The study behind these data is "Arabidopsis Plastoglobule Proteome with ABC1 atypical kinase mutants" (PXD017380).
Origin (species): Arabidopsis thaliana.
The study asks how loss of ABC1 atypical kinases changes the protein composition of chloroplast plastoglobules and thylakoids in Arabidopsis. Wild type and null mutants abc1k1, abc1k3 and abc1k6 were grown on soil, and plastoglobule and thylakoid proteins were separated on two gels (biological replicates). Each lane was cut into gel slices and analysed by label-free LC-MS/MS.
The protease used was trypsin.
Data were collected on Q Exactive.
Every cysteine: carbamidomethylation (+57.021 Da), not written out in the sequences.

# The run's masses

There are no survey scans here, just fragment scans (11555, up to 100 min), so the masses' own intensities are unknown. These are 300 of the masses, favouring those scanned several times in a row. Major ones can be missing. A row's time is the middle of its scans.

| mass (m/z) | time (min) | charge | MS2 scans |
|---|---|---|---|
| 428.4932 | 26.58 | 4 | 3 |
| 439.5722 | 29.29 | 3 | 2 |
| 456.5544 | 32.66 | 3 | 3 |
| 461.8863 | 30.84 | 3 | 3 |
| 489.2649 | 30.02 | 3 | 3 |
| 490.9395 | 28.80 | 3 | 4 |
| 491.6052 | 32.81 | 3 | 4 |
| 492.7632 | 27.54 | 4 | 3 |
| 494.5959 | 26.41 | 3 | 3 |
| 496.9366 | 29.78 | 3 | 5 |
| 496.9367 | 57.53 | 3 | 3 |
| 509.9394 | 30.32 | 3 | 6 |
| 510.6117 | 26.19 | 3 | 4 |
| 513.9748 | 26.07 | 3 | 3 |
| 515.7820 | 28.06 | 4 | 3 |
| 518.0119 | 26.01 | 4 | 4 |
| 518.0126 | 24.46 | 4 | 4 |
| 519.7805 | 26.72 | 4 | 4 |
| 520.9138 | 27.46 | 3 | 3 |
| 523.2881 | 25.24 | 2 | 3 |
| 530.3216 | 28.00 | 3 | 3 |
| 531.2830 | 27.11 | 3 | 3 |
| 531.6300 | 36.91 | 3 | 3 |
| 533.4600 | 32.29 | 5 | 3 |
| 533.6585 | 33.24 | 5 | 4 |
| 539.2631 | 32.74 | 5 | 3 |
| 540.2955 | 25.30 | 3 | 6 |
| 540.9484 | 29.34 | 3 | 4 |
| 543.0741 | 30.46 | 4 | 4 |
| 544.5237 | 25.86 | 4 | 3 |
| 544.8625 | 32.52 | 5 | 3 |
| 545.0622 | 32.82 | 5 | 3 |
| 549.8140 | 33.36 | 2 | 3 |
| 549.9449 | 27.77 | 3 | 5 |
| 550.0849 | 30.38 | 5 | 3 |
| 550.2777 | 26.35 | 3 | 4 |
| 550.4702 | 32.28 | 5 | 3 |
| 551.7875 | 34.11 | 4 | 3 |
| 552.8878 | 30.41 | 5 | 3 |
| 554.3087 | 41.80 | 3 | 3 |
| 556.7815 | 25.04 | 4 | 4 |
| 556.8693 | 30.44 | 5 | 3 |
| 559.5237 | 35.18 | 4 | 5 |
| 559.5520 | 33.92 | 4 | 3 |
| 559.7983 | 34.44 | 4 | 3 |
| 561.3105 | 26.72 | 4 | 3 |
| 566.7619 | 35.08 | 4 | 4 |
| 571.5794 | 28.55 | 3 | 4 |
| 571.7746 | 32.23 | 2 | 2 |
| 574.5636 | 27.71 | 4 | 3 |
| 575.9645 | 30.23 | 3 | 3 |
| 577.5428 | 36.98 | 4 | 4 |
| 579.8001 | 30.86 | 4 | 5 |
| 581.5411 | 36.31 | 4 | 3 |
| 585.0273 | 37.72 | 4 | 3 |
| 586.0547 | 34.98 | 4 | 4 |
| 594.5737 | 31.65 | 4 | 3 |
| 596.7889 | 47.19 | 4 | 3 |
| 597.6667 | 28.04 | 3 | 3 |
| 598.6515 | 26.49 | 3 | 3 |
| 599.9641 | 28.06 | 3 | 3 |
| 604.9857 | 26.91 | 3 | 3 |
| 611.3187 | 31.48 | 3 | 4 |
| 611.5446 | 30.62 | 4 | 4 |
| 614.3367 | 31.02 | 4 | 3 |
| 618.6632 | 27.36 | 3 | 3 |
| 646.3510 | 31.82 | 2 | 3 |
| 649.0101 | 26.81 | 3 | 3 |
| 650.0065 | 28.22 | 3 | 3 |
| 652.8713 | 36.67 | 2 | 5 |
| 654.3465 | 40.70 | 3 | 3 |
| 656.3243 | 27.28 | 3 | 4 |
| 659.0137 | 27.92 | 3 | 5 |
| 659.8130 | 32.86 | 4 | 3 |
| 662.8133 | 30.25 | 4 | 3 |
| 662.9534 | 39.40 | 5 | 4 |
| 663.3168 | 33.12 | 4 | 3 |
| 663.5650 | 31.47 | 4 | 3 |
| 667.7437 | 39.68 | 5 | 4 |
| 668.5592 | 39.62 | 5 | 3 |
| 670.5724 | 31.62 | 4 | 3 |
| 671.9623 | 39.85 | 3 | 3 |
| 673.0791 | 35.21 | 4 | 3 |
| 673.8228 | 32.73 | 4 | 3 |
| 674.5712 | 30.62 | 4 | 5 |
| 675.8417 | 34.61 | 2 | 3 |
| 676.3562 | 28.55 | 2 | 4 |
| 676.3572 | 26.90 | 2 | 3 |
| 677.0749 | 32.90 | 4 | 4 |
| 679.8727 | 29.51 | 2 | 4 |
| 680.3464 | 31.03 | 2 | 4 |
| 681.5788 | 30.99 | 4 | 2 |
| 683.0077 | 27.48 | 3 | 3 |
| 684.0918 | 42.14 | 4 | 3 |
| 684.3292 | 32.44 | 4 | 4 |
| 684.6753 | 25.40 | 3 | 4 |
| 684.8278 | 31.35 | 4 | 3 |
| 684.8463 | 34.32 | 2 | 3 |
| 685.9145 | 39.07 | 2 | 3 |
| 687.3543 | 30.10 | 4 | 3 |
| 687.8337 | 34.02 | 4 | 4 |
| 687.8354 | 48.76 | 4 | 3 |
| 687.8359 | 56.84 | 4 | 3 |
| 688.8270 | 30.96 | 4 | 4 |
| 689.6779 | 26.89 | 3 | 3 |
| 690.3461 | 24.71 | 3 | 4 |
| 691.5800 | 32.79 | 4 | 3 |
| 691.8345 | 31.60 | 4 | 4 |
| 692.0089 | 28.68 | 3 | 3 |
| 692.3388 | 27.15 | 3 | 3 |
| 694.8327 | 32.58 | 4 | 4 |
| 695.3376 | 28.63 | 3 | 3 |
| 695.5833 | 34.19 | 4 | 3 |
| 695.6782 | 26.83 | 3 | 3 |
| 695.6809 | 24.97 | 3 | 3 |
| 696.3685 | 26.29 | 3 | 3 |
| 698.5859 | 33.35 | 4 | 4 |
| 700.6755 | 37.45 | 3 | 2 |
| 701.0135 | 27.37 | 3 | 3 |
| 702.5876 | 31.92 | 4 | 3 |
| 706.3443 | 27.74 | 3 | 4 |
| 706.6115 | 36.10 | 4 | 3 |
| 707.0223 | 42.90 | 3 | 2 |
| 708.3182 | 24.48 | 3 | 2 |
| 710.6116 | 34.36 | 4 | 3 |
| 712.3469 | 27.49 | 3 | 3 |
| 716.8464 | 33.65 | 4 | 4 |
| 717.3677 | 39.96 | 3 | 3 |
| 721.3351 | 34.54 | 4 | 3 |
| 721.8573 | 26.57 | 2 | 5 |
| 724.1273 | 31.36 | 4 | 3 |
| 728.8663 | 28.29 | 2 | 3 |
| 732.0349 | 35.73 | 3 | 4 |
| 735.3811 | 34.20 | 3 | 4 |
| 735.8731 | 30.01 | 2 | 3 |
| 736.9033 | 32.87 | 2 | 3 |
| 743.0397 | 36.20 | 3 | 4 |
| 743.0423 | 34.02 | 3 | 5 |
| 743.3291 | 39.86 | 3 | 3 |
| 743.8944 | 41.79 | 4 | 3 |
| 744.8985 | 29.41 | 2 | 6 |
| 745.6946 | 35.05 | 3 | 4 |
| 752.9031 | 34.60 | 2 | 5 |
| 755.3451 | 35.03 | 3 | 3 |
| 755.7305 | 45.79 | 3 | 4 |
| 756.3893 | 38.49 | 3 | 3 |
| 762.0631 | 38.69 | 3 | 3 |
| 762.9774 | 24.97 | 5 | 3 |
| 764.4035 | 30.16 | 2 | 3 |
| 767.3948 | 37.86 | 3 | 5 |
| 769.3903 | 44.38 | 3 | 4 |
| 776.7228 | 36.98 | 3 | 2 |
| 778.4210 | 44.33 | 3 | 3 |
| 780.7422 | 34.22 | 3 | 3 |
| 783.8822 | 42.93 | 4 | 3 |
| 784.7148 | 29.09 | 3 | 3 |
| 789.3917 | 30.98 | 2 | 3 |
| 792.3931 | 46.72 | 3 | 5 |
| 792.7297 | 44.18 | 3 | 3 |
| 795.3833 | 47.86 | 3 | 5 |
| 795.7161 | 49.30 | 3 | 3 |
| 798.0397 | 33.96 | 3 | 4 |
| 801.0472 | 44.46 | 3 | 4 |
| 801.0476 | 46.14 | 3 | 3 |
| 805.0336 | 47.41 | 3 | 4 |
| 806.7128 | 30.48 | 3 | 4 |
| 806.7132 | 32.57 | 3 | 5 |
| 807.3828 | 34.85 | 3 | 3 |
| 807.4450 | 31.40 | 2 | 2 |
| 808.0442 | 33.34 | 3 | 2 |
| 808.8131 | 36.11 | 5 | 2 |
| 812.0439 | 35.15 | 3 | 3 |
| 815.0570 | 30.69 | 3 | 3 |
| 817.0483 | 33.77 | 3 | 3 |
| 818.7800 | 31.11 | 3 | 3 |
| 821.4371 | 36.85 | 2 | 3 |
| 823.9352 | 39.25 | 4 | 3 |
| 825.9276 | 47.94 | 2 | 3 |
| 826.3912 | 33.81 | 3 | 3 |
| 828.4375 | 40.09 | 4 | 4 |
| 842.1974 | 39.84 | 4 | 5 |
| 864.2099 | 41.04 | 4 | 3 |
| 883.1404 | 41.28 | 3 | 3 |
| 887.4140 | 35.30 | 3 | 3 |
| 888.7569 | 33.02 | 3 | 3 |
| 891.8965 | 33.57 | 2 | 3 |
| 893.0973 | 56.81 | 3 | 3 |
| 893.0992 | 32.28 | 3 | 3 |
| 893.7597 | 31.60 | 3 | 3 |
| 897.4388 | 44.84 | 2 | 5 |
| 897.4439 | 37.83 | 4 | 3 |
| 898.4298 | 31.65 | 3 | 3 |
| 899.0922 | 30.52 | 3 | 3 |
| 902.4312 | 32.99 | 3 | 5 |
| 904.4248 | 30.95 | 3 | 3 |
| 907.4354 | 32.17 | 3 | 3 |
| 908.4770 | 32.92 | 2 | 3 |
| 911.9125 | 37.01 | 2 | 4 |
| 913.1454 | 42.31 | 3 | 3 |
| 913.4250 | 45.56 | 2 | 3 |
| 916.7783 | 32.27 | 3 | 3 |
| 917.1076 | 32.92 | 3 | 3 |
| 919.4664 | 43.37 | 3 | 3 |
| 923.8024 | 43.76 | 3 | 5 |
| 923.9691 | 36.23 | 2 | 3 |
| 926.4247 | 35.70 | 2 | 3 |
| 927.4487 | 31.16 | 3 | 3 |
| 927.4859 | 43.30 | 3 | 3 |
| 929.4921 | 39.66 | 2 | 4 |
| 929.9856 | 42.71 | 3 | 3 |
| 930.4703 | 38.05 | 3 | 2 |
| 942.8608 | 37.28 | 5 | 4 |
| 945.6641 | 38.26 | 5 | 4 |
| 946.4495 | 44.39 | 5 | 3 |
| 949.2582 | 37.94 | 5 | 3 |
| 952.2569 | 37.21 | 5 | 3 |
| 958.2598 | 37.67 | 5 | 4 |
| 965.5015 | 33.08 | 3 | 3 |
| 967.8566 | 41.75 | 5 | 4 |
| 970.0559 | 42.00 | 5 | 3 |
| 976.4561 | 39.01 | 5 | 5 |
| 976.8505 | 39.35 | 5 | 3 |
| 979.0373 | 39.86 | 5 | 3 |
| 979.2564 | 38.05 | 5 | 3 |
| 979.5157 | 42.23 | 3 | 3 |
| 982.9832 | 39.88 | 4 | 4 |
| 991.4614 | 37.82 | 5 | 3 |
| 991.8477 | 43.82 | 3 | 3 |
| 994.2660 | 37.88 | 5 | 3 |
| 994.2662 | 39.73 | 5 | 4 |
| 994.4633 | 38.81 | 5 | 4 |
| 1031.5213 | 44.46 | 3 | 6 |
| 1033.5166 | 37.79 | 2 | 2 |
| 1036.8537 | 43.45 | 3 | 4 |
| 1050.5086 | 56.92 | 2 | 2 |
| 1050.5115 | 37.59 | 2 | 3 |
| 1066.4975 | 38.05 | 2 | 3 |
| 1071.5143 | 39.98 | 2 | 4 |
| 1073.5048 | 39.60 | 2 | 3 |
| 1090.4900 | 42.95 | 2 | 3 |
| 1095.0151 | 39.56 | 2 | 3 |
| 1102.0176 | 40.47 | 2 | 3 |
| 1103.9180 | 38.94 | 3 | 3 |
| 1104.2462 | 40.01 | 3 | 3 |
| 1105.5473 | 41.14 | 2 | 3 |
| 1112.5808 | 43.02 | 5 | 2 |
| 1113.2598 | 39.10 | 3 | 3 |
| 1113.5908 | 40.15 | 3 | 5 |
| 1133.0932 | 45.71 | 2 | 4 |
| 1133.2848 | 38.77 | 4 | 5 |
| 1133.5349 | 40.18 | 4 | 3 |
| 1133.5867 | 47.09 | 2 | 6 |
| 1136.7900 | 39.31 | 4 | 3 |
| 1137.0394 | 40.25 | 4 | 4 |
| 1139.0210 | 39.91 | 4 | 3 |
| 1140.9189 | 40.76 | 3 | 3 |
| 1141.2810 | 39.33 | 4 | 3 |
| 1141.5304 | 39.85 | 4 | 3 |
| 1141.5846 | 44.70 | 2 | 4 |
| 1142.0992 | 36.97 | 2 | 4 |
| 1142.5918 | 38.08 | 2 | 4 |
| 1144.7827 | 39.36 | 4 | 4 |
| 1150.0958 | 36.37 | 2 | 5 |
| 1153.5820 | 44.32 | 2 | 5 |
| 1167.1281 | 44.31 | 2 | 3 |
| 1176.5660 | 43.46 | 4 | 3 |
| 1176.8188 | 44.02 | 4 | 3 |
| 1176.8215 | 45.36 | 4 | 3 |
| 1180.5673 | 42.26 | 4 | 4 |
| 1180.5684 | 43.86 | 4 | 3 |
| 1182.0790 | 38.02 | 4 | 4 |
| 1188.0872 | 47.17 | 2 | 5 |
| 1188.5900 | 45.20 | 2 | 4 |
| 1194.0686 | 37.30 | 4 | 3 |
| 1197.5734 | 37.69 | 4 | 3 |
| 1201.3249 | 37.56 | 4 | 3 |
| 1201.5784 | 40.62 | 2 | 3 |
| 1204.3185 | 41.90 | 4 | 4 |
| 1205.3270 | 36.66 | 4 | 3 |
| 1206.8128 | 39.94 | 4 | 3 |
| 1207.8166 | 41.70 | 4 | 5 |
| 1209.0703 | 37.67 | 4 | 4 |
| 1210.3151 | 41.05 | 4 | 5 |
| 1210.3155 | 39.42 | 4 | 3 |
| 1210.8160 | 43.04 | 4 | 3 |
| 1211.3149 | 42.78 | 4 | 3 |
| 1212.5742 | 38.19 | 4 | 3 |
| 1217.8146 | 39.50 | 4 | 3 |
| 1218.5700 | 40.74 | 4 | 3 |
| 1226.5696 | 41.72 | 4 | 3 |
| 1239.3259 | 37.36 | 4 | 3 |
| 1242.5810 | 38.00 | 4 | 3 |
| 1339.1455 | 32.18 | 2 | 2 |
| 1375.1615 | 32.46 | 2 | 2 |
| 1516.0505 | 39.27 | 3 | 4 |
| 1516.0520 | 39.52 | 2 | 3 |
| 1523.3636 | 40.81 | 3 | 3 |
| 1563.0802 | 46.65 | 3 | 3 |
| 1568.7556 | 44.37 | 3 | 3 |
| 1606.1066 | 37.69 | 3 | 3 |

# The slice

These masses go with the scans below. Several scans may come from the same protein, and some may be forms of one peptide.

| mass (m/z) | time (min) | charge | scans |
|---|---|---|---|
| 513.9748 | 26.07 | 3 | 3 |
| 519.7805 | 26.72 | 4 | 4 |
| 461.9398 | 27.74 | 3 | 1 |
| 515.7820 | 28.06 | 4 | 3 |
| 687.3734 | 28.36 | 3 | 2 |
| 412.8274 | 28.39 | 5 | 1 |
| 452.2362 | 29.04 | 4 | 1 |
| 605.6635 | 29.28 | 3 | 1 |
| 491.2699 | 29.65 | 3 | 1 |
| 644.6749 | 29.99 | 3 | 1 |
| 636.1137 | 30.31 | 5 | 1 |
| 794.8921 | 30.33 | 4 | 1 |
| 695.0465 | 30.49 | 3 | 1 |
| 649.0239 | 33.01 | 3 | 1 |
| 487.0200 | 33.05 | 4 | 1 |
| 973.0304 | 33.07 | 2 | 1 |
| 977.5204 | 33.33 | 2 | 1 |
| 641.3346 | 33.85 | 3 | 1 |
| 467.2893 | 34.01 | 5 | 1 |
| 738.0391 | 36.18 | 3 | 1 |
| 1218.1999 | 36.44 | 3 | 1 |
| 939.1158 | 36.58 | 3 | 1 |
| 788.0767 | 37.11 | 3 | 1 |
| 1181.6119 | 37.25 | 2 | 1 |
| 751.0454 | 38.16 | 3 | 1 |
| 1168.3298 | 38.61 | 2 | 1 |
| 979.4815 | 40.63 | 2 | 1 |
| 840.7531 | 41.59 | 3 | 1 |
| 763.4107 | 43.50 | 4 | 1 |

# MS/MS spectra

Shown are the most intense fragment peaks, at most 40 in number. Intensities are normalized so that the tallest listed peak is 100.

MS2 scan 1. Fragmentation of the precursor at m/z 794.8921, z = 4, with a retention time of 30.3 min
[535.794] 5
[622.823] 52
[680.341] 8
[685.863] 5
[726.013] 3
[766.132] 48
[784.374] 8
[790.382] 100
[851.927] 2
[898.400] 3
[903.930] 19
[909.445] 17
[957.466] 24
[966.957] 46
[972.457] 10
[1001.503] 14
Ranked matches:
#1 DGRRPFELVYHGQFDDSRPSSNSPVTGR | probable, 90%
Protein: Thioredoxin domain-containing protein (AXX17_At1g22400, A0A178WFY6)
Assignments:
  1001.503 y10
  622.823 y12^2
  680.341 y13^2
  903.930 y17^2
  972.457 y18^2
  766.132 y27^4
  535.794 b9^2
  685.863 b11^2
  851.927 b14^2
  909.445 b15^2
  966.957 b16^2
  726.013 b18^3
  790.382 prec-18^4

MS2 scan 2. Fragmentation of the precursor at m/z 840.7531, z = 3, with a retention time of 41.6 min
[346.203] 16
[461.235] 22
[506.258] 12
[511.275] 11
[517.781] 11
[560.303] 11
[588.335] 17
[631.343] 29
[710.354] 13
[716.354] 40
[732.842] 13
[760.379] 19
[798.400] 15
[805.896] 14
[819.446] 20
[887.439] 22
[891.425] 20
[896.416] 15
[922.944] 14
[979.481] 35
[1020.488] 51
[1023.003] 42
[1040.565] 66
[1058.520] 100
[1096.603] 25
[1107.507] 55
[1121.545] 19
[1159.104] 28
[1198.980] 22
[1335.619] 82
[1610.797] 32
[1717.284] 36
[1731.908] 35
Ranked matches:
#1 GFSIASIAYFKDLSEMEAVDAQK | confident, 99%
Protein: Stress-response A/B barrel domain-containing protein UP3 (UP3, Q9SIP1)
Assignments:
  346.203 y3
  461.235 y4
  560.303 y5
  631.343 y6
  760.379 y7
  891.425 y8
  1107.507 y10
  1335.619 y12
  1610.797 y14
  805.896 y14^2
  887.439 y15^2
  922.944 y16^2
  979.481 y17^2
  1023.003 y18^2
  1058.520 y19^2

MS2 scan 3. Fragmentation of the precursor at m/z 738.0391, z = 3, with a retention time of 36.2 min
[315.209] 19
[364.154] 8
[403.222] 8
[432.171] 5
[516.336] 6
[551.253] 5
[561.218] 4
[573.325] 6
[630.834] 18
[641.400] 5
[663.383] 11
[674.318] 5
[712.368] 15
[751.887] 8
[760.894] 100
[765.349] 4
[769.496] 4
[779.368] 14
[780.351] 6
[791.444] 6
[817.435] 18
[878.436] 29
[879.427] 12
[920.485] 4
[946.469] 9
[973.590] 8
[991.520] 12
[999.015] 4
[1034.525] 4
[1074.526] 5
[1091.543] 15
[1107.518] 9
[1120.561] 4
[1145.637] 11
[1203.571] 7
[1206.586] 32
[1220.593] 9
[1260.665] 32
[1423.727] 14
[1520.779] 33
Ranked matches:
#1 LGEHNIDVLEGNEQFINAAK as its M+1 isotope | possible, 40%
#2 TNTDFLPYNGDGFKVQVPAK as its M+1 isotope | unlikely, 5%
#3 anything else | possible, 55%
Protein: Trypsin (P00761, Sus scrofa), a common contaminant, if the peptide is right
Assignments under the best match:
  663.383 y6
  791.444 y7
  920.485 y8
  1034.525 y9
  1091.543 y10
  1220.593 y11
  551.253 b5
  779.368 b7
  878.436 b8
  991.520 b9
  1120.561 b10
  1074.526 y10-17
  1203.571 y11-17
  879.427 y16-17^2

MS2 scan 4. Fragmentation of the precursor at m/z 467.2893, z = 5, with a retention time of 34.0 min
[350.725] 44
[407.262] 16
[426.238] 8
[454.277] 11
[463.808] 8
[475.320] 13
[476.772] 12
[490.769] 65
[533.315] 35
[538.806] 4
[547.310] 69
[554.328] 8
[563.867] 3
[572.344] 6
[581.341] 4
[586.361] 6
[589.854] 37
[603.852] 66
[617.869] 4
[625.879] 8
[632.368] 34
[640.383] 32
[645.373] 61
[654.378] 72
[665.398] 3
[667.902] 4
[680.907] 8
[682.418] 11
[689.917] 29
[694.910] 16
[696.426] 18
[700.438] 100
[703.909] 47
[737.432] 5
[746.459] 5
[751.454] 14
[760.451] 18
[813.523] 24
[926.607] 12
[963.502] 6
Ranked matches:
#1 GALRAERPELLTVILPQSLKK | probable, 90%
Protein: hypothetical protein (AT9943_LOCUS9372, A0A7G2EHY1)
Assignments:
  475.320 y4
  700.438 y6
  350.725 y6^2
  813.523 y7
  407.262 y7^2
  926.607 y8
  463.808 y8^2
  563.867 y10^2
  490.769 b9^2
  547.310 b10^2
  603.852 b11^2
  654.378 b12^2
  703.909 b13^2
  760.451 b14^2
  586.361 y5-17
  682.418 y6-18
  963.502 b9-17
  538.806 b10-17^2
  645.373 b12-18^2
  694.910 b13-18^2
  751.454 b14-18^2
  426.238 int. LPQS
  554.328 int. PQSLK

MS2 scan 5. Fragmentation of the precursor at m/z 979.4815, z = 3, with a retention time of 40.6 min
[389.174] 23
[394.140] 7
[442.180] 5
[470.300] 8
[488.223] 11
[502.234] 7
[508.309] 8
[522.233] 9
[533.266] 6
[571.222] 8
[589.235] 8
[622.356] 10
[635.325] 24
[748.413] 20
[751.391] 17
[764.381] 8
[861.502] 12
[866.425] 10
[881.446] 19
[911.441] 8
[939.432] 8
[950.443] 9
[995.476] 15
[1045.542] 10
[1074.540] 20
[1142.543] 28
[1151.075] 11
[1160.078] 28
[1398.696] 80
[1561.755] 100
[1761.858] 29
Ranked matches: no peptide assigned
Seems to contain ions of: IIKDFMIQGGDFTEGNGTGGISIYGAKFEDENFTLK (4+, m/z 978.98): b4 470.300, y5 622.356, y7 866.425, y9 1142.543, y12 1398.696, y13 1561.755

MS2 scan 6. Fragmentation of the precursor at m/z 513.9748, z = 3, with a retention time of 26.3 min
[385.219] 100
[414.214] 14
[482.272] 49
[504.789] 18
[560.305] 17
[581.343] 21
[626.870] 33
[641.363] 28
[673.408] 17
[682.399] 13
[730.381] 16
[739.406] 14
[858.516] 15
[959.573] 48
Ranked matches:
#1 RLDPVTGKIYHLK | possible, 50%
#2 RLDPVTGKIYHIK | possible, 50%
Protein: Adenylate kinase 5, chloroplastic (At5g35170, Q8VYL1) (or a close relative)
Assignments under the best match:
  673.408 y5
  858.516 y7
  959.573 y8
  385.219 b3
  482.272 b4
  581.343 b5
  682.399 b6
  739.406 b7
  414.214 int. IYH

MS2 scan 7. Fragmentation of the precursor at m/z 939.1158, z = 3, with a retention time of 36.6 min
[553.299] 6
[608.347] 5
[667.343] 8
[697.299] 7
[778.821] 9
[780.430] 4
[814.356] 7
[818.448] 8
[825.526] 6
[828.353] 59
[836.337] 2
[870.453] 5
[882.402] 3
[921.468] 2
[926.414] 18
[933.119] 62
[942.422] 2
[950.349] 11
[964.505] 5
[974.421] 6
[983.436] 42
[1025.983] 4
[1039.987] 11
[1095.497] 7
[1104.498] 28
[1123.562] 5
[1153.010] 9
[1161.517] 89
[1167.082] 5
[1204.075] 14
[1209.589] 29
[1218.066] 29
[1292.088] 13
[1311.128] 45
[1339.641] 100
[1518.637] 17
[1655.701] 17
Ranked matches:
#1 HGSDSSTYDTEGRYVPVNLENIFSK | confident, 99%
Protein: Probable peroxygenase 3 (PXG3, O22788)
Assignments:
  608.347 y5
  964.505 y8
  818.448 y14^2
  1311.128 y23^2
  1339.641 y24^2
  950.349 b9
  778.821 b14^2
  1655.701 b15
  828.353 b15^2
  926.414 b17^2
  983.436 b18^2
  1039.987 b19^2
  1104.498 b20^2
  1161.517 b21^2
  1218.066 b22^2
  974.421 b18-18^2
  1095.497 b20-18^2
  1153.010 b21-17^2
  933.119 prec-18^3
  553.299 int. PVNLE
  667.343 int. PVNLEN

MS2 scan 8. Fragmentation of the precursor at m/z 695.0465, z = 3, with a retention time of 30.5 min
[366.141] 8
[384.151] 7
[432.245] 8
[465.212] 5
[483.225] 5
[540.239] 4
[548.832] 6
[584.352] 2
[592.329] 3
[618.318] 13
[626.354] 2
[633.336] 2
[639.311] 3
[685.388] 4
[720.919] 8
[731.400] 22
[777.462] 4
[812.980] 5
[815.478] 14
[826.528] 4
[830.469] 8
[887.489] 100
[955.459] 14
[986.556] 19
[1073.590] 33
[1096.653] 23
Ranked matches:
#1 AGEAEALATTAPLAPVTSQRK as its M+1 isotope | probable, 90%
Protein: Probable peroxygenase 3 (PXG3, O22788)
Assignments:
  815.478 y7
  1096.653 y10
  548.832 y10^2
  584.352 y11^2
  720.919 y14^2
  777.462 y15^2
  812.980 y16^2
  626.354 y12-17^2

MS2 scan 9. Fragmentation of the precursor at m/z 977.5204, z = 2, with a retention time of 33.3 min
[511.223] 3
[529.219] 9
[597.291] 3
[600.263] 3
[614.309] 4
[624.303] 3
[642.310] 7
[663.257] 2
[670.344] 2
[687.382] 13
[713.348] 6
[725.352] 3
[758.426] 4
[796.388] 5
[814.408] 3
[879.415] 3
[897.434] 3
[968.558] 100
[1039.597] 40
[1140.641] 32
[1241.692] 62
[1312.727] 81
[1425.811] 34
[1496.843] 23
Ranked matches:
#1 AGEAEALATTAPLAPVTSQR | probable, 90%
Protein: Probable peroxygenase 3 (PXG3, O22788)
Assignments:
  687.382 y6
  758.426 y7
  968.558 y9
  1039.597 y10
  1140.641 y11
  1241.692 y12
  1312.727 y13
  1425.811 y14
  1496.843 y15
  529.219 b6
  642.310 b7
  713.348 b8
  814.408 b9
  670.344 y6-17
  511.223 b6-18
  624.303 b7-18
  796.388 b9-18
  897.434 b10-18

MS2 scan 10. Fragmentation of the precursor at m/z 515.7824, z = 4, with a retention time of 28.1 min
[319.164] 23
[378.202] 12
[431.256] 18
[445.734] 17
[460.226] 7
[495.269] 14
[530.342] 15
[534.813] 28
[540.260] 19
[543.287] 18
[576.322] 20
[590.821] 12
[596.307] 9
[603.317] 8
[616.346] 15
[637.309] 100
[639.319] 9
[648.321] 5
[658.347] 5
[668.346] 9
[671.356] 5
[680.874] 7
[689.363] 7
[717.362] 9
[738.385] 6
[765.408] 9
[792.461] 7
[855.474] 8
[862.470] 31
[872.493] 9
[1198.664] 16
Ranked matches:
#1 KVRNDLEETLPKPYMAR | probable, 90%
Protein: Probable peroxygenase 3 (PXG3, O22788)
Assignments:
  540.260 y4
  637.309 y5
  319.164 y5^2
  765.408 y6
  862.470 y7
  603.317 y10^2
  855.474 b7
  543.287 b9^2
  1198.664 b10
  596.307 b5-17
  590.821 b10-18^2

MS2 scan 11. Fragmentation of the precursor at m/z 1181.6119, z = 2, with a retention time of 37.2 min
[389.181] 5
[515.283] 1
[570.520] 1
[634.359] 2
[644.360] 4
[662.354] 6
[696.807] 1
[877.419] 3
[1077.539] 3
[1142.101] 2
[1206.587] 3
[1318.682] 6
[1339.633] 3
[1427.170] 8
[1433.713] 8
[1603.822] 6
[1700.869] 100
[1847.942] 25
Ranked matches:
#1 GLSEKFPGIDQITVGENFSPAR | probable, 90%
Protein: Stress-response A/B barrel domain-containing protein UP3 (UP3, Q9SIP1)
Assignments:
  877.419 y8
  1077.539 y10
  1318.682 y12
  1433.713 y13
  1603.822 y15
  1700.869 y16
  1847.942 y17
  515.283 b5
  662.354 b6
  634.359 a6

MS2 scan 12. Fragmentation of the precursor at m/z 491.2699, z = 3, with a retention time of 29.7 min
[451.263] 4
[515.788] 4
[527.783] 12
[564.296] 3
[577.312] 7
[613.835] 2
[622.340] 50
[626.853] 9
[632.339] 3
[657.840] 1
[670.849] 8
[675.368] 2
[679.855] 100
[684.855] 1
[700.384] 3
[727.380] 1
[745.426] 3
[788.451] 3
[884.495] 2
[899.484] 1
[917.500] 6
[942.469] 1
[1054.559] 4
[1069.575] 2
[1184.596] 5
Ranked matches:
#1 IDVNERITNLER | confident, 99%
Protein: Probable plastid-lipid-associated protein 9, chloroplastic (PAP9, Q9M2P7)
Assignments:
  632.339 y5
  745.426 y6
  451.263 y7^2
  515.788 y8^2
  622.340 y10^2
  679.855 y11^2
  727.380 b6
  884.495 y7-17
  564.296 y9-17^2
  613.835 y10-17^2
  670.849 y11-18^2
Further peaks fit a co-eluting peptide: AFVVHELKDDLGK (3+, m/z 490.94): y6 675.368, y7 788.451, y8 917.500, y9 1054.559

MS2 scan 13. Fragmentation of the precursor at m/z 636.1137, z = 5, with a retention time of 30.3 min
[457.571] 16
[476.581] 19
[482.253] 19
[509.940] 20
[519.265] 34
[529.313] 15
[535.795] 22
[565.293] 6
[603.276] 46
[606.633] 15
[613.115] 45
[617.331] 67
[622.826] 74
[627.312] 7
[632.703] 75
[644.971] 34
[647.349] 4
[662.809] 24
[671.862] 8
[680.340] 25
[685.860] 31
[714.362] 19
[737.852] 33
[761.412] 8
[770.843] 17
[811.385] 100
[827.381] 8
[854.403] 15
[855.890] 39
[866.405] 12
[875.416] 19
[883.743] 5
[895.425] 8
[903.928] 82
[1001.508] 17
The same neutral mass as scan 1, at another charge and at about the same time. Shared peaks include scan 1's b9^2, b11^2, y10, y12^2, y13^2 and y17^2.
Ranked matches:
#1 DGRRPFELVYHGQFDDSRPSSNSPVTGR | probable, 90%
Protein: Thioredoxin domain-containing protein (AXX17_At1g22400, A0A178WFY6)
Assignments:
  529.313 y5
  1001.508 y10
  622.826 y12^2
  680.340 y13^2
  737.852 y14^2
  811.385 y15^2
  875.416 y16^2
  903.928 y17^2
  535.795 b9^2
  617.331 b10^2
  685.860 b11^2
  457.571 b11^3
  714.362 b12^2
  476.581 b12^3
  519.265 b13^3
  606.633 b15^3
  644.971 b16^3
  854.403 b22^3
  866.405 y16-18^2
  895.425 y17-17^2
  565.293 b5-17
  632.703 prec-17^5

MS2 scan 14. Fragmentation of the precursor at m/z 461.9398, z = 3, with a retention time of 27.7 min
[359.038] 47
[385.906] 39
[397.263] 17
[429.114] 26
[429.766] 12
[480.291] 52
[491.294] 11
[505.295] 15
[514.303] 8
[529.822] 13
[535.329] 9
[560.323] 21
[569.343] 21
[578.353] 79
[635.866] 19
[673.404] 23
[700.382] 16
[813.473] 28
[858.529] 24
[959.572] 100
Ranked matches:
#1 LDPVTGKIYHLK | possible, 50%
#2 LDPVTGKIYHIK | possible, 50%
Protein: Adenylate kinase 5, chloroplastic (At5g35170, Q8VYL1) (or a close relative)
Assignments under the best match:
  397.263 y3
  560.323 y4
  673.404 y5
  858.529 y7
  429.766 y7^2
  959.572 y8
  480.291 y8^2
  529.822 y9^2
  578.353 y10^2
  385.906 y10^3
  635.866 y11^2
  569.343 y10-18^2

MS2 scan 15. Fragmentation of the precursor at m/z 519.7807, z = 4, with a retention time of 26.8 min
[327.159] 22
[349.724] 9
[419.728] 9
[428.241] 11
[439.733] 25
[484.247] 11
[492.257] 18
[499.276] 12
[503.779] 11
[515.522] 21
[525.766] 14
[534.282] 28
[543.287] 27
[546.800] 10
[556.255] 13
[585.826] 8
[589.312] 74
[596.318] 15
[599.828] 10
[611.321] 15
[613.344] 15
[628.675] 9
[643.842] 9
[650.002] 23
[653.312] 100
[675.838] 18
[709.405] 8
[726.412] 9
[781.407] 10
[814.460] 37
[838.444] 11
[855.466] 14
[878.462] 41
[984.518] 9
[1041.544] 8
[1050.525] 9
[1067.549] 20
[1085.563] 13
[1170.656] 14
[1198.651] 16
Compared with scan 10, the neutral mass is about 15.99 Da heavier. Recurring here: that scan's b7, b9^2 and b10. Moved by the same mass, divided by the ion's charge: scan 10's y4 to 556.255, y5 to 653.312, y5^2 to 327.159, y6 to 781.407, y7 to 878.462.
Ranked matches:
#1 KVRNDLEETLPKPYM[+15.9949]AR | confident, 99%
Protein: Probable peroxygenase 3 (PXG3, O22788)
Assignments:
  556.255 y4
  653.312 y5
  327.159 y5^2
  781.407 y6
  878.462 y7
  439.733 y7^2
  546.800 y9^2
  611.321 y10^2
  675.838 y11^2
  650.002 y16^3
  613.344 b5
  855.466 b7
  428.241 b7^2
  984.518 b8
  1085.563 b9
  543.287 b9^2
  1198.651 b10
  599.828 b10^2
  492.257 y4-64
  589.312 y5-64
  814.460 y7-64
  643.842 y11-64^2
  596.318 b5-17
  709.405 b6-17
  838.444 b7-17
  419.728 b7-17^2
  484.247 b8-17^2
  1067.549 b9-18
  534.282 b9-18^2
  1170.656 a10
  503.779 prec-64^4
  515.522 prec-17^4

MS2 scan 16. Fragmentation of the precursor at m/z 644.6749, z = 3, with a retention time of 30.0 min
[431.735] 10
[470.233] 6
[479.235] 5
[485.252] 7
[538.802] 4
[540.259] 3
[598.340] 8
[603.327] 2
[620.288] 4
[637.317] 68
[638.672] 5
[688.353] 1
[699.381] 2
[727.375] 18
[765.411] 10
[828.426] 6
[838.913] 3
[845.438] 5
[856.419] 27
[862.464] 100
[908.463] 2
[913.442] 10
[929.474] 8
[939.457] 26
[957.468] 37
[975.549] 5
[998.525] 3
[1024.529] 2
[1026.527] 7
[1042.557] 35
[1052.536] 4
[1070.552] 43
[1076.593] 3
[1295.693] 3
Against scan 10, this peptide measures about 128.10 Da lighter. Recurring here: that scan's y4, y5, y6, y7 and y10^2. Moved by the same mass, divided by the ion's charge: scan 10's b7 to 727.375 (b6 here), b9^2 to 479.235 (b8^2 here), b10 to 1070.552 (b9 here).
Ranked matches:
#1 VRNDLEETLPKPYMAR | confident, 99%
Protein: Probable peroxygenase 3 (PXG3, O22788)
Assignments:
  540.259 y4
  637.317 y5
  765.411 y6
  862.464 y7
  431.735 y7^2
  975.549 y8
  1076.593 y9
  538.802 y9^2
  603.327 y10^2
  838.913 y14^2
  485.252 b4
  598.340 b5
  727.375 b6
  856.419 b7
  957.468 b8
  479.235 b8^2
  1070.552 b9
  1295.693 b11
  620.288 y5-17
  845.438 y7-17
  908.463 y15-17^2
  939.457 b8-18
  470.233 b8-18^2
  1052.536 b9-18
  699.381 a6
  828.426 a7
  929.474 a8
  1042.557 a9
  638.672 prec-18^3
  688.353 int. PKPYMA

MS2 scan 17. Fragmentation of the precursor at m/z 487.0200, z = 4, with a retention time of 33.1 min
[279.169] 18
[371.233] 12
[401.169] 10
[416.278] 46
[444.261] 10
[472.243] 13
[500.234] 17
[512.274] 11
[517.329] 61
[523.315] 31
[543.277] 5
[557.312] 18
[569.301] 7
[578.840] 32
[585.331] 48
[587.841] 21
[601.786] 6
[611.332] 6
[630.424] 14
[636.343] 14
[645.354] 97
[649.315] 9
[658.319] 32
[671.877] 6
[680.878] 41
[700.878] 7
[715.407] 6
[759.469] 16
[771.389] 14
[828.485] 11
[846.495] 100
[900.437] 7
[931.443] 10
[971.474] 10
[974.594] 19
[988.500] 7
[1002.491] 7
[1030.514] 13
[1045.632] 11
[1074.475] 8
Ranked matches:
#1 LKEDVADEAKSEITGVIK | confident, 99%
Protein: Stress-response A/B barrel domain-containing protein UP3 (UP3, Q9SIP1)
Assignments:
  517.329 y5
  630.424 y6
  759.469 y7
  846.495 y8
  974.594 y9
  1045.632 y10
  523.315 y10^2
  587.841 y11^2
  645.354 y12^2
  680.878 y13^2
  611.332 y17^3
  371.233 b3
  585.331 b5
  771.389 b7
  900.437 b8
  971.474 b9
  658.319 b12^2
  828.485 y8-18
  578.840 y11-18^2
  636.343 y12-18^2
  671.877 y13-18^2
  649.315 b12-18^2
  401.169 int. DVAD
  472.243 int. KEDV

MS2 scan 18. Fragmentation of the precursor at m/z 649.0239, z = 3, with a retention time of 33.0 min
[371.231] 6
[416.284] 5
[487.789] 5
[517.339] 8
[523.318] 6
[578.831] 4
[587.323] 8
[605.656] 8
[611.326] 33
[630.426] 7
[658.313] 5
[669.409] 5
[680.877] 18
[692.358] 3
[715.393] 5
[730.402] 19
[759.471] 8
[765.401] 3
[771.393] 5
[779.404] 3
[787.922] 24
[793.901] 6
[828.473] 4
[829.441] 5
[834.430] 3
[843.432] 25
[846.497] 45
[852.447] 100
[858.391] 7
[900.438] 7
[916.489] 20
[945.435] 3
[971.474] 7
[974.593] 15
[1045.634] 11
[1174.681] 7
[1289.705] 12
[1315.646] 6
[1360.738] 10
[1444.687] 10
Same neutral mass as scan 17, in a different charge state and at about the same time. Recurring here: that scan's y6, y7, y8, y9, y10, y10^2, y13^2 and y17^3.
Ranked matches:
#1 LKEDVADEAKSEITGVIK | confident, 99%
Protein: Stress-response A/B barrel domain-containing protein UP3 (UP3, Q9SIP1)
Assignments:
  416.284 y4
  517.339 y5
  630.426 y6
  759.471 y7
  846.497 y8
  974.593 y9
  1045.634 y10
  523.318 y10^2
  1174.681 y11
  1289.705 y12
  1360.738 y13
  680.877 y13^2
  730.402 y14^2
  787.922 y15^2
  852.447 y16^2
  916.489 y17^2
  611.326 y17^3
  371.231 b3
  771.393 b7
  900.438 b8
  971.474 b9
  1315.646 b12
  658.313 b12^2
  765.401 b14^2
  793.901 b15^2
  843.432 b16^2
  828.473 y8-18
  578.831 y11-18^2
  779.404 y15-17^2
  834.430 b16-18^2

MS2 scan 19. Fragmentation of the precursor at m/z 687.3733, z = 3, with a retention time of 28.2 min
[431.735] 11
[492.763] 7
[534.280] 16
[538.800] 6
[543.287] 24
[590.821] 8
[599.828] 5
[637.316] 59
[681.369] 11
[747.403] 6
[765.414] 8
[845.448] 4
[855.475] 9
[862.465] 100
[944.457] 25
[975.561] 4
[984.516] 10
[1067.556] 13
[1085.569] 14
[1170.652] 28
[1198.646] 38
Same neutral mass as scan 10, in a different charge state and at about the same time. The peaks in common include scan 10's b7, b9^2, b10, y5, y6 and y7.
Ranked matches:
#1 KVRNDLEETLPKPYMAR | probable, 90%
Protein: Probable peroxygenase 3 (PXG3, O22788)
Assignments:
  637.316 y5
  765.414 y6
  862.465 y7
  431.735 y7^2
  975.561 y8
  538.800 y9^2
  855.475 b7
  984.516 b8
  492.763 b8^2
  1085.569 b9
  543.287 b9^2
  1198.646 b10
  599.828 b10^2
  845.448 y7-17
  1067.556 b9-18
  534.280 b9-18^2
  590.821 b10-18^2
  1170.652 a10
  681.369 prec-18^3

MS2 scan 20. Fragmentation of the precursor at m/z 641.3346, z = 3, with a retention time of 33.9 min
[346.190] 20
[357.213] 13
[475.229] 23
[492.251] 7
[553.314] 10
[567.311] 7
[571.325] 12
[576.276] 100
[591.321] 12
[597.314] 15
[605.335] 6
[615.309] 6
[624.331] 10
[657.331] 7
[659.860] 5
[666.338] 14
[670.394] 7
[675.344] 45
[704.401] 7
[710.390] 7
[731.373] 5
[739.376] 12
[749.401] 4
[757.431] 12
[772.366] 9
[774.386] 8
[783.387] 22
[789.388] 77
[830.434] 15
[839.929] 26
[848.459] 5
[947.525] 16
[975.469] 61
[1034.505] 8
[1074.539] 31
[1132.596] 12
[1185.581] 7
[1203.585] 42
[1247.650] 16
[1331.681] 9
Ranked matches:
#1 DKLSFKEVWNVTEGNR | confident, 99%
Protein: Probable peroxygenase 3 (PXG3, O22788)
Assignments:
  346.190 y3
  475.229 y4
  576.276 y5
  675.344 y6
  789.388 y7
  975.469 y8
  1074.539 y9
  1203.585 y10
  1331.681 y11
  666.338 y11^2
  783.387 y13^2
  839.929 y14^2
  357.213 b3
  591.321 b5
  848.459 b7
  947.525 b8
  567.311 b9^2
  1247.650 b10
  624.331 b10^2
  657.331 y6-18
  772.366 y7-17
  1185.581 y10-18
  731.373 y12-17^2
  774.386 y13-18^2
  830.434 b7-18
  492.251 int. SFKE

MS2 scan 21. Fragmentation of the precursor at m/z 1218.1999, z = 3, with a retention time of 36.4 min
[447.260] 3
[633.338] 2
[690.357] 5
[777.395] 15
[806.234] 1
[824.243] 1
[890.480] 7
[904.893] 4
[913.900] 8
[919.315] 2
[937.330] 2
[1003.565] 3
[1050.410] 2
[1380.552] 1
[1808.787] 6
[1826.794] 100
Ranked matches:
#1 EDGWMEIELGEFFNEGGLM[+15.9949]SSDEIEMSALENK | unlikely, 30%
#2 EDGWMEIELGEFFNEGGLMSSDEIEM[+15.9949]SALENK | unlikely, 20%
#3 EDGWM[+15.9949]EIELGEFFNEGGLMSSDEIEMSALENK | unlikely, 5%
#4 anything else | possible, 45%
Protein: Uncharacterized protein (AN1_LOCUS7286, A0A654ER96), if the peptide is right
Assignments under the best match:
  913.900 y17^2
  1826.794 b15
  1808.787 y17-18
  904.893 y17-18^2

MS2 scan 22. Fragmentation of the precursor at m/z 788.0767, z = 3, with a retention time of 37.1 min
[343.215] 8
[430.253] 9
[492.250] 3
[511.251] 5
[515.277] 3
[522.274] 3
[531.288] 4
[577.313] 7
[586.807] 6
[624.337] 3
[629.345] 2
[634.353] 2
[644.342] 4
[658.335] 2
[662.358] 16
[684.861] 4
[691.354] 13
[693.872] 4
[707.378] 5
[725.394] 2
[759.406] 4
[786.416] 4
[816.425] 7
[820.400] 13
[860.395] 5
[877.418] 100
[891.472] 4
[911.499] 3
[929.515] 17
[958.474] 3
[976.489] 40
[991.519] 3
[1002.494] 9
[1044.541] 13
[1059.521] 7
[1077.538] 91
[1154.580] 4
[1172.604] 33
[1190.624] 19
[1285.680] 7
The same neutral mass as scan 11, in a different charge state and at about the same time. The peaks in common include that scan's b5, b6, y8 and y10.
Ranked matches:
#1 GLSEKFPGIDQITVGENFSPAR | confident, 99%
Protein: Stress-response A/B barrel domain-containing protein UP3 (UP3, Q9SIP1)
Assignments:
  343.215 y3
  577.313 y5
  691.354 y6
  820.400 y7
  877.418 y8
  976.489 y9
  1077.538 y10
  1190.624 y11
  515.277 b5
  662.358 b6
  759.406 b7
  816.425 b8
  929.515 b9
  1044.541 b10
  1172.604 b11
  586.807 b11^2
  1285.680 b12
  693.872 b13^2
  860.395 y8-17
  958.474 y9-18
  1059.521 y10-18
  644.342 b6-18
  911.499 b9-18
  1154.580 b11-18
  684.861 b13-18^2
  492.250 int. SEKF
  511.251 int. PGIDQ
  624.337 int. PGIDQI

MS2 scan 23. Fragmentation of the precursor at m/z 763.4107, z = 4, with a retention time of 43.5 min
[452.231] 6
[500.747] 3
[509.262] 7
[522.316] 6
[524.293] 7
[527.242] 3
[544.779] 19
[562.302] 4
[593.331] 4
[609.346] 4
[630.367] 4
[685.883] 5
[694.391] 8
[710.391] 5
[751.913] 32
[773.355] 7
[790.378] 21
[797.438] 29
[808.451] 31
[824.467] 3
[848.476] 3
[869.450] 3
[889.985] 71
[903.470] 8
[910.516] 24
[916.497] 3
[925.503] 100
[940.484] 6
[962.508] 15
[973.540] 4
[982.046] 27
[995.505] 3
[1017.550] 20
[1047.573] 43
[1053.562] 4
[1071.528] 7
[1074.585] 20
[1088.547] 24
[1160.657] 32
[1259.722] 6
Ranked matches:
#1 ITSM[+15.9949]INNLNALAYLDQVLHISTSPLHR | confident, 99%
Protein: Stress-response A/B barrel domain-containing protein UP3 (UP3, Q9SIP1)
Assignments:
  522.316 y4
  609.346 y5
  710.391 y6
  797.438 y7
  910.516 y8
  1047.573 y9
  524.293 y9^2
  1160.657 y10
  1259.722 y11
  630.367 y11^2
  694.391 y12^2
  751.913 y13^2
  808.451 y14^2
  889.985 y15^2
  925.503 y16^2
  982.046 y17^2
  1017.550 y18^2
  1074.585 y19^2
  790.378 b7
  903.470 b8
  1088.547 b10
  685.883 y12-17^2
  916.497 y16-18^2
  973.540 y17-17^2
  773.355 b7-17
  1071.528 b10-17

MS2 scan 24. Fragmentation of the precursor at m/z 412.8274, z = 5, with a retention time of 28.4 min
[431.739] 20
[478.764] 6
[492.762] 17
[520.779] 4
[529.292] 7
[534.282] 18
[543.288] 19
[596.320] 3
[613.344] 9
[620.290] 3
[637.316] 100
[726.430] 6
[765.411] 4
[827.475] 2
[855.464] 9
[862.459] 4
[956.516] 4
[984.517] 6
Same neutral mass as scan 10, in a different charge state and at about the same time. Shared peaks include scan 10's b7, b9^2, y5, y6 and y7.
Ranked matches:
#1 KVRNDLEETLPKPYMAR | confident, 99%
Protein: Probable peroxygenase 3 (PXG3, O22788)
Assignments:
  637.316 y5
  765.411 y6
  862.459 y7
  431.739 y7^2
  613.344 b5
  726.430 b6
  855.464 b7
  984.517 b8
  492.762 b8^2
  543.288 b9^2
  620.290 y5-17
  596.320 b5-17
  534.282 b9-18^2
  827.475 a7
  956.516 a8

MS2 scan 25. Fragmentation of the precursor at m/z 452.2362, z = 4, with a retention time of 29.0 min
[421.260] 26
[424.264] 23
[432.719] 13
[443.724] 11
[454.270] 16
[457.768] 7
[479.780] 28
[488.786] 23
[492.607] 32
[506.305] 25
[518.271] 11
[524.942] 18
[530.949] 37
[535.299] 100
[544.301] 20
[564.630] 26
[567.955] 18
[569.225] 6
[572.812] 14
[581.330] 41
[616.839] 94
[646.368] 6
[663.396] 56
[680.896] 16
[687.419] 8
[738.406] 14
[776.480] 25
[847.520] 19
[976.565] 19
Ranked matches:
#1 NTDDKAGQEALKNVFR | confident, 99%
Protein: Succinate dehydrogenase subunit 5, mitochondrial (SDH5, Q9SX77)
Assignments:
  421.260 y3
  535.299 y4
  663.396 y5
  776.480 y6
  847.520 y7
  424.264 y7^2
  976.565 y8
  488.786 y8^2
  581.330 y10^2
  616.839 y11^2
  680.896 y12^2
  454.270 y12^3
  738.406 y13^2
  492.607 y13^3
  530.949 y14^3
  564.630 y15^3
  518.271 y4-17
  646.368 y5-17
  479.780 y8-18^2
  544.301 y9-17^2
  572.812 y10-17^2

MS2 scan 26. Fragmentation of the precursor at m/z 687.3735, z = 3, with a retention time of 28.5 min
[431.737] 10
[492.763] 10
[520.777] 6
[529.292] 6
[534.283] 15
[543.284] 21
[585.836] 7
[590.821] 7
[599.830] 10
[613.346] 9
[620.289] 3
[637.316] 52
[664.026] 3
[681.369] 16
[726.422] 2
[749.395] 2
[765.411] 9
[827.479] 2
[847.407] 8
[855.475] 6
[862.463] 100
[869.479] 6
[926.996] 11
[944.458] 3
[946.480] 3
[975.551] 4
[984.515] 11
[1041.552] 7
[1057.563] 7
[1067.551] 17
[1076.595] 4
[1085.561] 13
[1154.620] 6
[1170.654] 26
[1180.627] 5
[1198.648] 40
Same precursor as scan 19 and at about the same time. Recurring here: that scan's b9^2, b10, b10^2, y5, y6, y7, y7^2 and y8.
Ranked matches:
#1 KVRNDLEETLPKPYMAR | confident, 99%
Protein: Probable peroxygenase 3 (PXG3, O22788)
Assignments:
  637.316 y5
  765.411 y6
  862.463 y7
  431.737 y7^2
  975.551 y8
  1076.595 y9
  613.346 b5
  726.422 b6
  855.475 b7
  984.515 b8
  492.763 b8^2
  1085.561 b9
  543.284 b9^2
  1198.648 b10
  599.830 b10^2
  620.289 y5-17
  1067.551 b9-18
  534.283 b9-18^2
  1180.627 b10-18
  590.821 b10-18^2
  827.479 a7
  1057.563 a9
  1170.654 a10
  681.369 prec-18^3

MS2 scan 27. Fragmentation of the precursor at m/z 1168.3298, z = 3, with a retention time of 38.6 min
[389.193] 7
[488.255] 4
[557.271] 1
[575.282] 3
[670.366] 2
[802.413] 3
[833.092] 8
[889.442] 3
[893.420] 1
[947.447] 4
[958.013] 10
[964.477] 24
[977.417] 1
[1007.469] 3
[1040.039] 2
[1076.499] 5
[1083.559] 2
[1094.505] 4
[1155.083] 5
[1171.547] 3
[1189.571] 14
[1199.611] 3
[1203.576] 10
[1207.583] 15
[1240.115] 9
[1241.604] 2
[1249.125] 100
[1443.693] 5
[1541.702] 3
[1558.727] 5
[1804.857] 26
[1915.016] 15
Ranked matches: no peptide assigned

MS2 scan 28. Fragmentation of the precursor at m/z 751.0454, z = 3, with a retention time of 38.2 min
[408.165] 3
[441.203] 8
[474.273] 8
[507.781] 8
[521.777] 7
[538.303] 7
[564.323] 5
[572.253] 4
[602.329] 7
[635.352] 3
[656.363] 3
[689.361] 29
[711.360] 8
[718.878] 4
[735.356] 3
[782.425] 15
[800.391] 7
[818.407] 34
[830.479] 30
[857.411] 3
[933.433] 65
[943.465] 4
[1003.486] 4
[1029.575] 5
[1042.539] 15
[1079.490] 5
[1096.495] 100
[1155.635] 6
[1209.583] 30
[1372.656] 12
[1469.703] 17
Ranked matches:
#1 VFKYPFPYLYDESQEVAR | confident, 99%
Protein: Thioredoxin domain-containing protein (AXX17_At1g22400, A0A178WFY6)
Assignments:
  474.273 y4
  602.329 y5
  689.361 y6
  818.407 y7
  933.433 y8
  1096.495 y9
  1209.583 y10
  1372.656 y11
  1469.703 y12
  735.356 y12^2
  857.411 y14^2
  538.303 b4
  635.352 b5
  782.425 b6
  1042.539 b8
  521.777 b8^2
  1155.635 b9
  1003.486 b16^2
  800.391 y7-18
  1079.490 y9-17

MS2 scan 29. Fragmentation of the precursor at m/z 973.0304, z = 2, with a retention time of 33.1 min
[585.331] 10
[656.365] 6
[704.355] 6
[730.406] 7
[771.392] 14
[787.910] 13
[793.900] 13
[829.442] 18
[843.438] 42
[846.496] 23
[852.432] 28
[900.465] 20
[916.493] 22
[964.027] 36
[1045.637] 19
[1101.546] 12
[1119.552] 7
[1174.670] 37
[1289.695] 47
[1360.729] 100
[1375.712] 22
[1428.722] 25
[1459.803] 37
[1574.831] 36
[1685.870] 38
The same neutral mass as scan 18, at another charge and at about the same time. Recurring here: scan 18's y10, y11, y12, y13, y14^2, y15^2, y16^2 and y17^2.
Ranked matches:
#1 LKEDVADEAKSEITGVIK | confident, 99%
Protein: Stress-response A/B barrel domain-containing protein UP3 (UP3, Q9SIP1)
Assignments:
  846.496 y8
  1045.637 y10
  1174.670 y11
  1289.695 y12
  1360.729 y13
  1459.803 y14
  730.406 y14^2
  1574.831 y15
  787.910 y15^2
  852.432 y16^2
  916.493 y17^2
  585.331 b5
  656.365 b6
  771.392 b7
  1428.722 b13
  793.900 b15^2
  1685.870 b16
  843.438 b16^2
  964.027 prec-18^2

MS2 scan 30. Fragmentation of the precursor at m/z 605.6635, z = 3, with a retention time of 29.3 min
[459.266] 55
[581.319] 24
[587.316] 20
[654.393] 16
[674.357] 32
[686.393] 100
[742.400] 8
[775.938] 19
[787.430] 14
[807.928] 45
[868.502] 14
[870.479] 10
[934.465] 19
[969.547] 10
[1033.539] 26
Ranked matches:
#1 SINEPLKVM[+15.9949]ISGAPASGK | probable, 90%
Protein: Adenylate kinase 5, chloroplastic (At5g35170, Q8VYL1)
Assignments:
  587.316 y7
  674.357 y8
  787.430 y9
  934.465 y10
  1033.539 y11
  581.319 y12^2
  686.393 y14^2
  807.928 y16^2
  654.393 y14-64^2
  742.400 y15-17^2

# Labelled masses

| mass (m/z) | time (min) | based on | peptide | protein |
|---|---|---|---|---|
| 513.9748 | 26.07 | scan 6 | RLDPVTGKIYHLK (I or L uncertain) | At5g35170 (or a close relative) |
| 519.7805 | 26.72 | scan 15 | KVRNDLEETLPKPYM[+15.9949]AR | PXG3 |
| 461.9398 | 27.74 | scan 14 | LDPVTGKIYHLK (I or L uncertain) | At5g35170 (or a close relative) |
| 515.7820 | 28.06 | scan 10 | KVRNDLEETLPKPYMAR | PXG3 |
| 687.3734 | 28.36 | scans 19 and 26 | KVRNDLEETLPKPYMAR | PXG3 |
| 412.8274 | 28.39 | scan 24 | KVRNDLEETLPKPYMAR | PXG3 |
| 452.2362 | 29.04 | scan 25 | NTDDKAGQEALKNVFR | SDH5 |
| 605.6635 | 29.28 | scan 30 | SINEPLKVM[+15.9949]ISGAPASGK | At5g35170 |
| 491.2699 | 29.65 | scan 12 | IDVNERITNLER | PAP9 |
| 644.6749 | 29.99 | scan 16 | VRNDLEETLPKPYMAR | PXG3 |
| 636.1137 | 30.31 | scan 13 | DGRRPFELVYHGQFDDSRPSSNSPVTGR | Thioredoxin domain-containing protein (A0A178WFY6) |
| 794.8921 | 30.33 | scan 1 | DGRRPFELVYHGQFDDSRPSSNSPVTGR | Thioredoxin domain-containing protein (A0A178WFY6) |
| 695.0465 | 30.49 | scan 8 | AGEAEALATTAPLAPVTSQRK as its M+1 isotope | PXG3 |
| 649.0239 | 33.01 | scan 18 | LKEDVADEAKSEITGVIK | UP3 |
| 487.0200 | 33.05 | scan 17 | LKEDVADEAKSEITGVIK | UP3 |
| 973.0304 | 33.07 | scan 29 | LKEDVADEAKSEITGVIK | UP3 |
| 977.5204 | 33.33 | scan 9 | AGEAEALATTAPLAPVTSQR | PXG3 |
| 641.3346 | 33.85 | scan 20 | DKLSFKEVWNVTEGNR | PXG3 |
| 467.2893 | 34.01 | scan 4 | GALRAERPELLTVILPQSLKK | hypothetical protein (A0A7G2EHY1) |
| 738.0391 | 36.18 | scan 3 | LGEHNIDVLEGNEQFINAAK as its M+1 isotope (only a guess) | Trypsin (P00761) of Sus scrofa, a contaminant, if the peptide is right |
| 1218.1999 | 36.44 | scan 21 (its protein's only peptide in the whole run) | EDGWMEIELGEFFNEGGLM[+15.9949]SSDEIEMSALENK (only a guess) | Uncharacterized protein (A0A654ER96), if the peptide is right (rests on one peptide) |
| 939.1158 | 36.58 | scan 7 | HGSDSSTYDTEGRYVPVNLENIFSK | PXG3 |
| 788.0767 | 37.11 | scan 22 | GLSEKFPGIDQITVGENFSPAR | UP3 |
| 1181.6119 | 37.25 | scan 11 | GLSEKFPGIDQITVGENFSPAR | UP3 |
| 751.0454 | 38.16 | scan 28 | VFKYPFPYLYDESQEVAR | Thioredoxin domain-containing protein (A0A178WFY6) |
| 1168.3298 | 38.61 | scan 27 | unknown | - |
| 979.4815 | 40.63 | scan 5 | unknown | - |
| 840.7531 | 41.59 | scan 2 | GFSIASIAYFKDLSEMEAVDAQK | UP3 |
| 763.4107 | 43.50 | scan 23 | ITSM[+15.9949]INNLNALAYLDQVLHISTSPLHR | UP3 |

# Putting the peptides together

- Scans 1, 13 and 28: 2 peptides of Thioredoxin domain-containing protein (AXX17_At1g22400, A0A178WFY6). These scans cover residues 157-174 and 190-217 of its 271 residues.
- Scans 2, 11, 17, 18, 22, 23 and 29: 4 peptides of Stress-response A/B barrel domain-containing protein UP3 (UP3, Q9SIP1). These scans cover residues 66-92, 166-205 and 208-230 of its 263 residues.
- Scans 6, 14 and 30: 3 peptides of Adenylate kinase 5, chloroplastic (At5g35170, Q8VYL1). These scans cover residues 75-92 and 204-216 of its 588 residues. 2 of the peptides could also come from a close relative.
- Scans 7, 8, 9, 10, 15, 16, 19, 20, 24 and 26: 6 peptides of Probable peroxygenase 3 (PXG3, O22788). These scans cover residues 2-38, 133-157 and 164-179 of its 236 residues.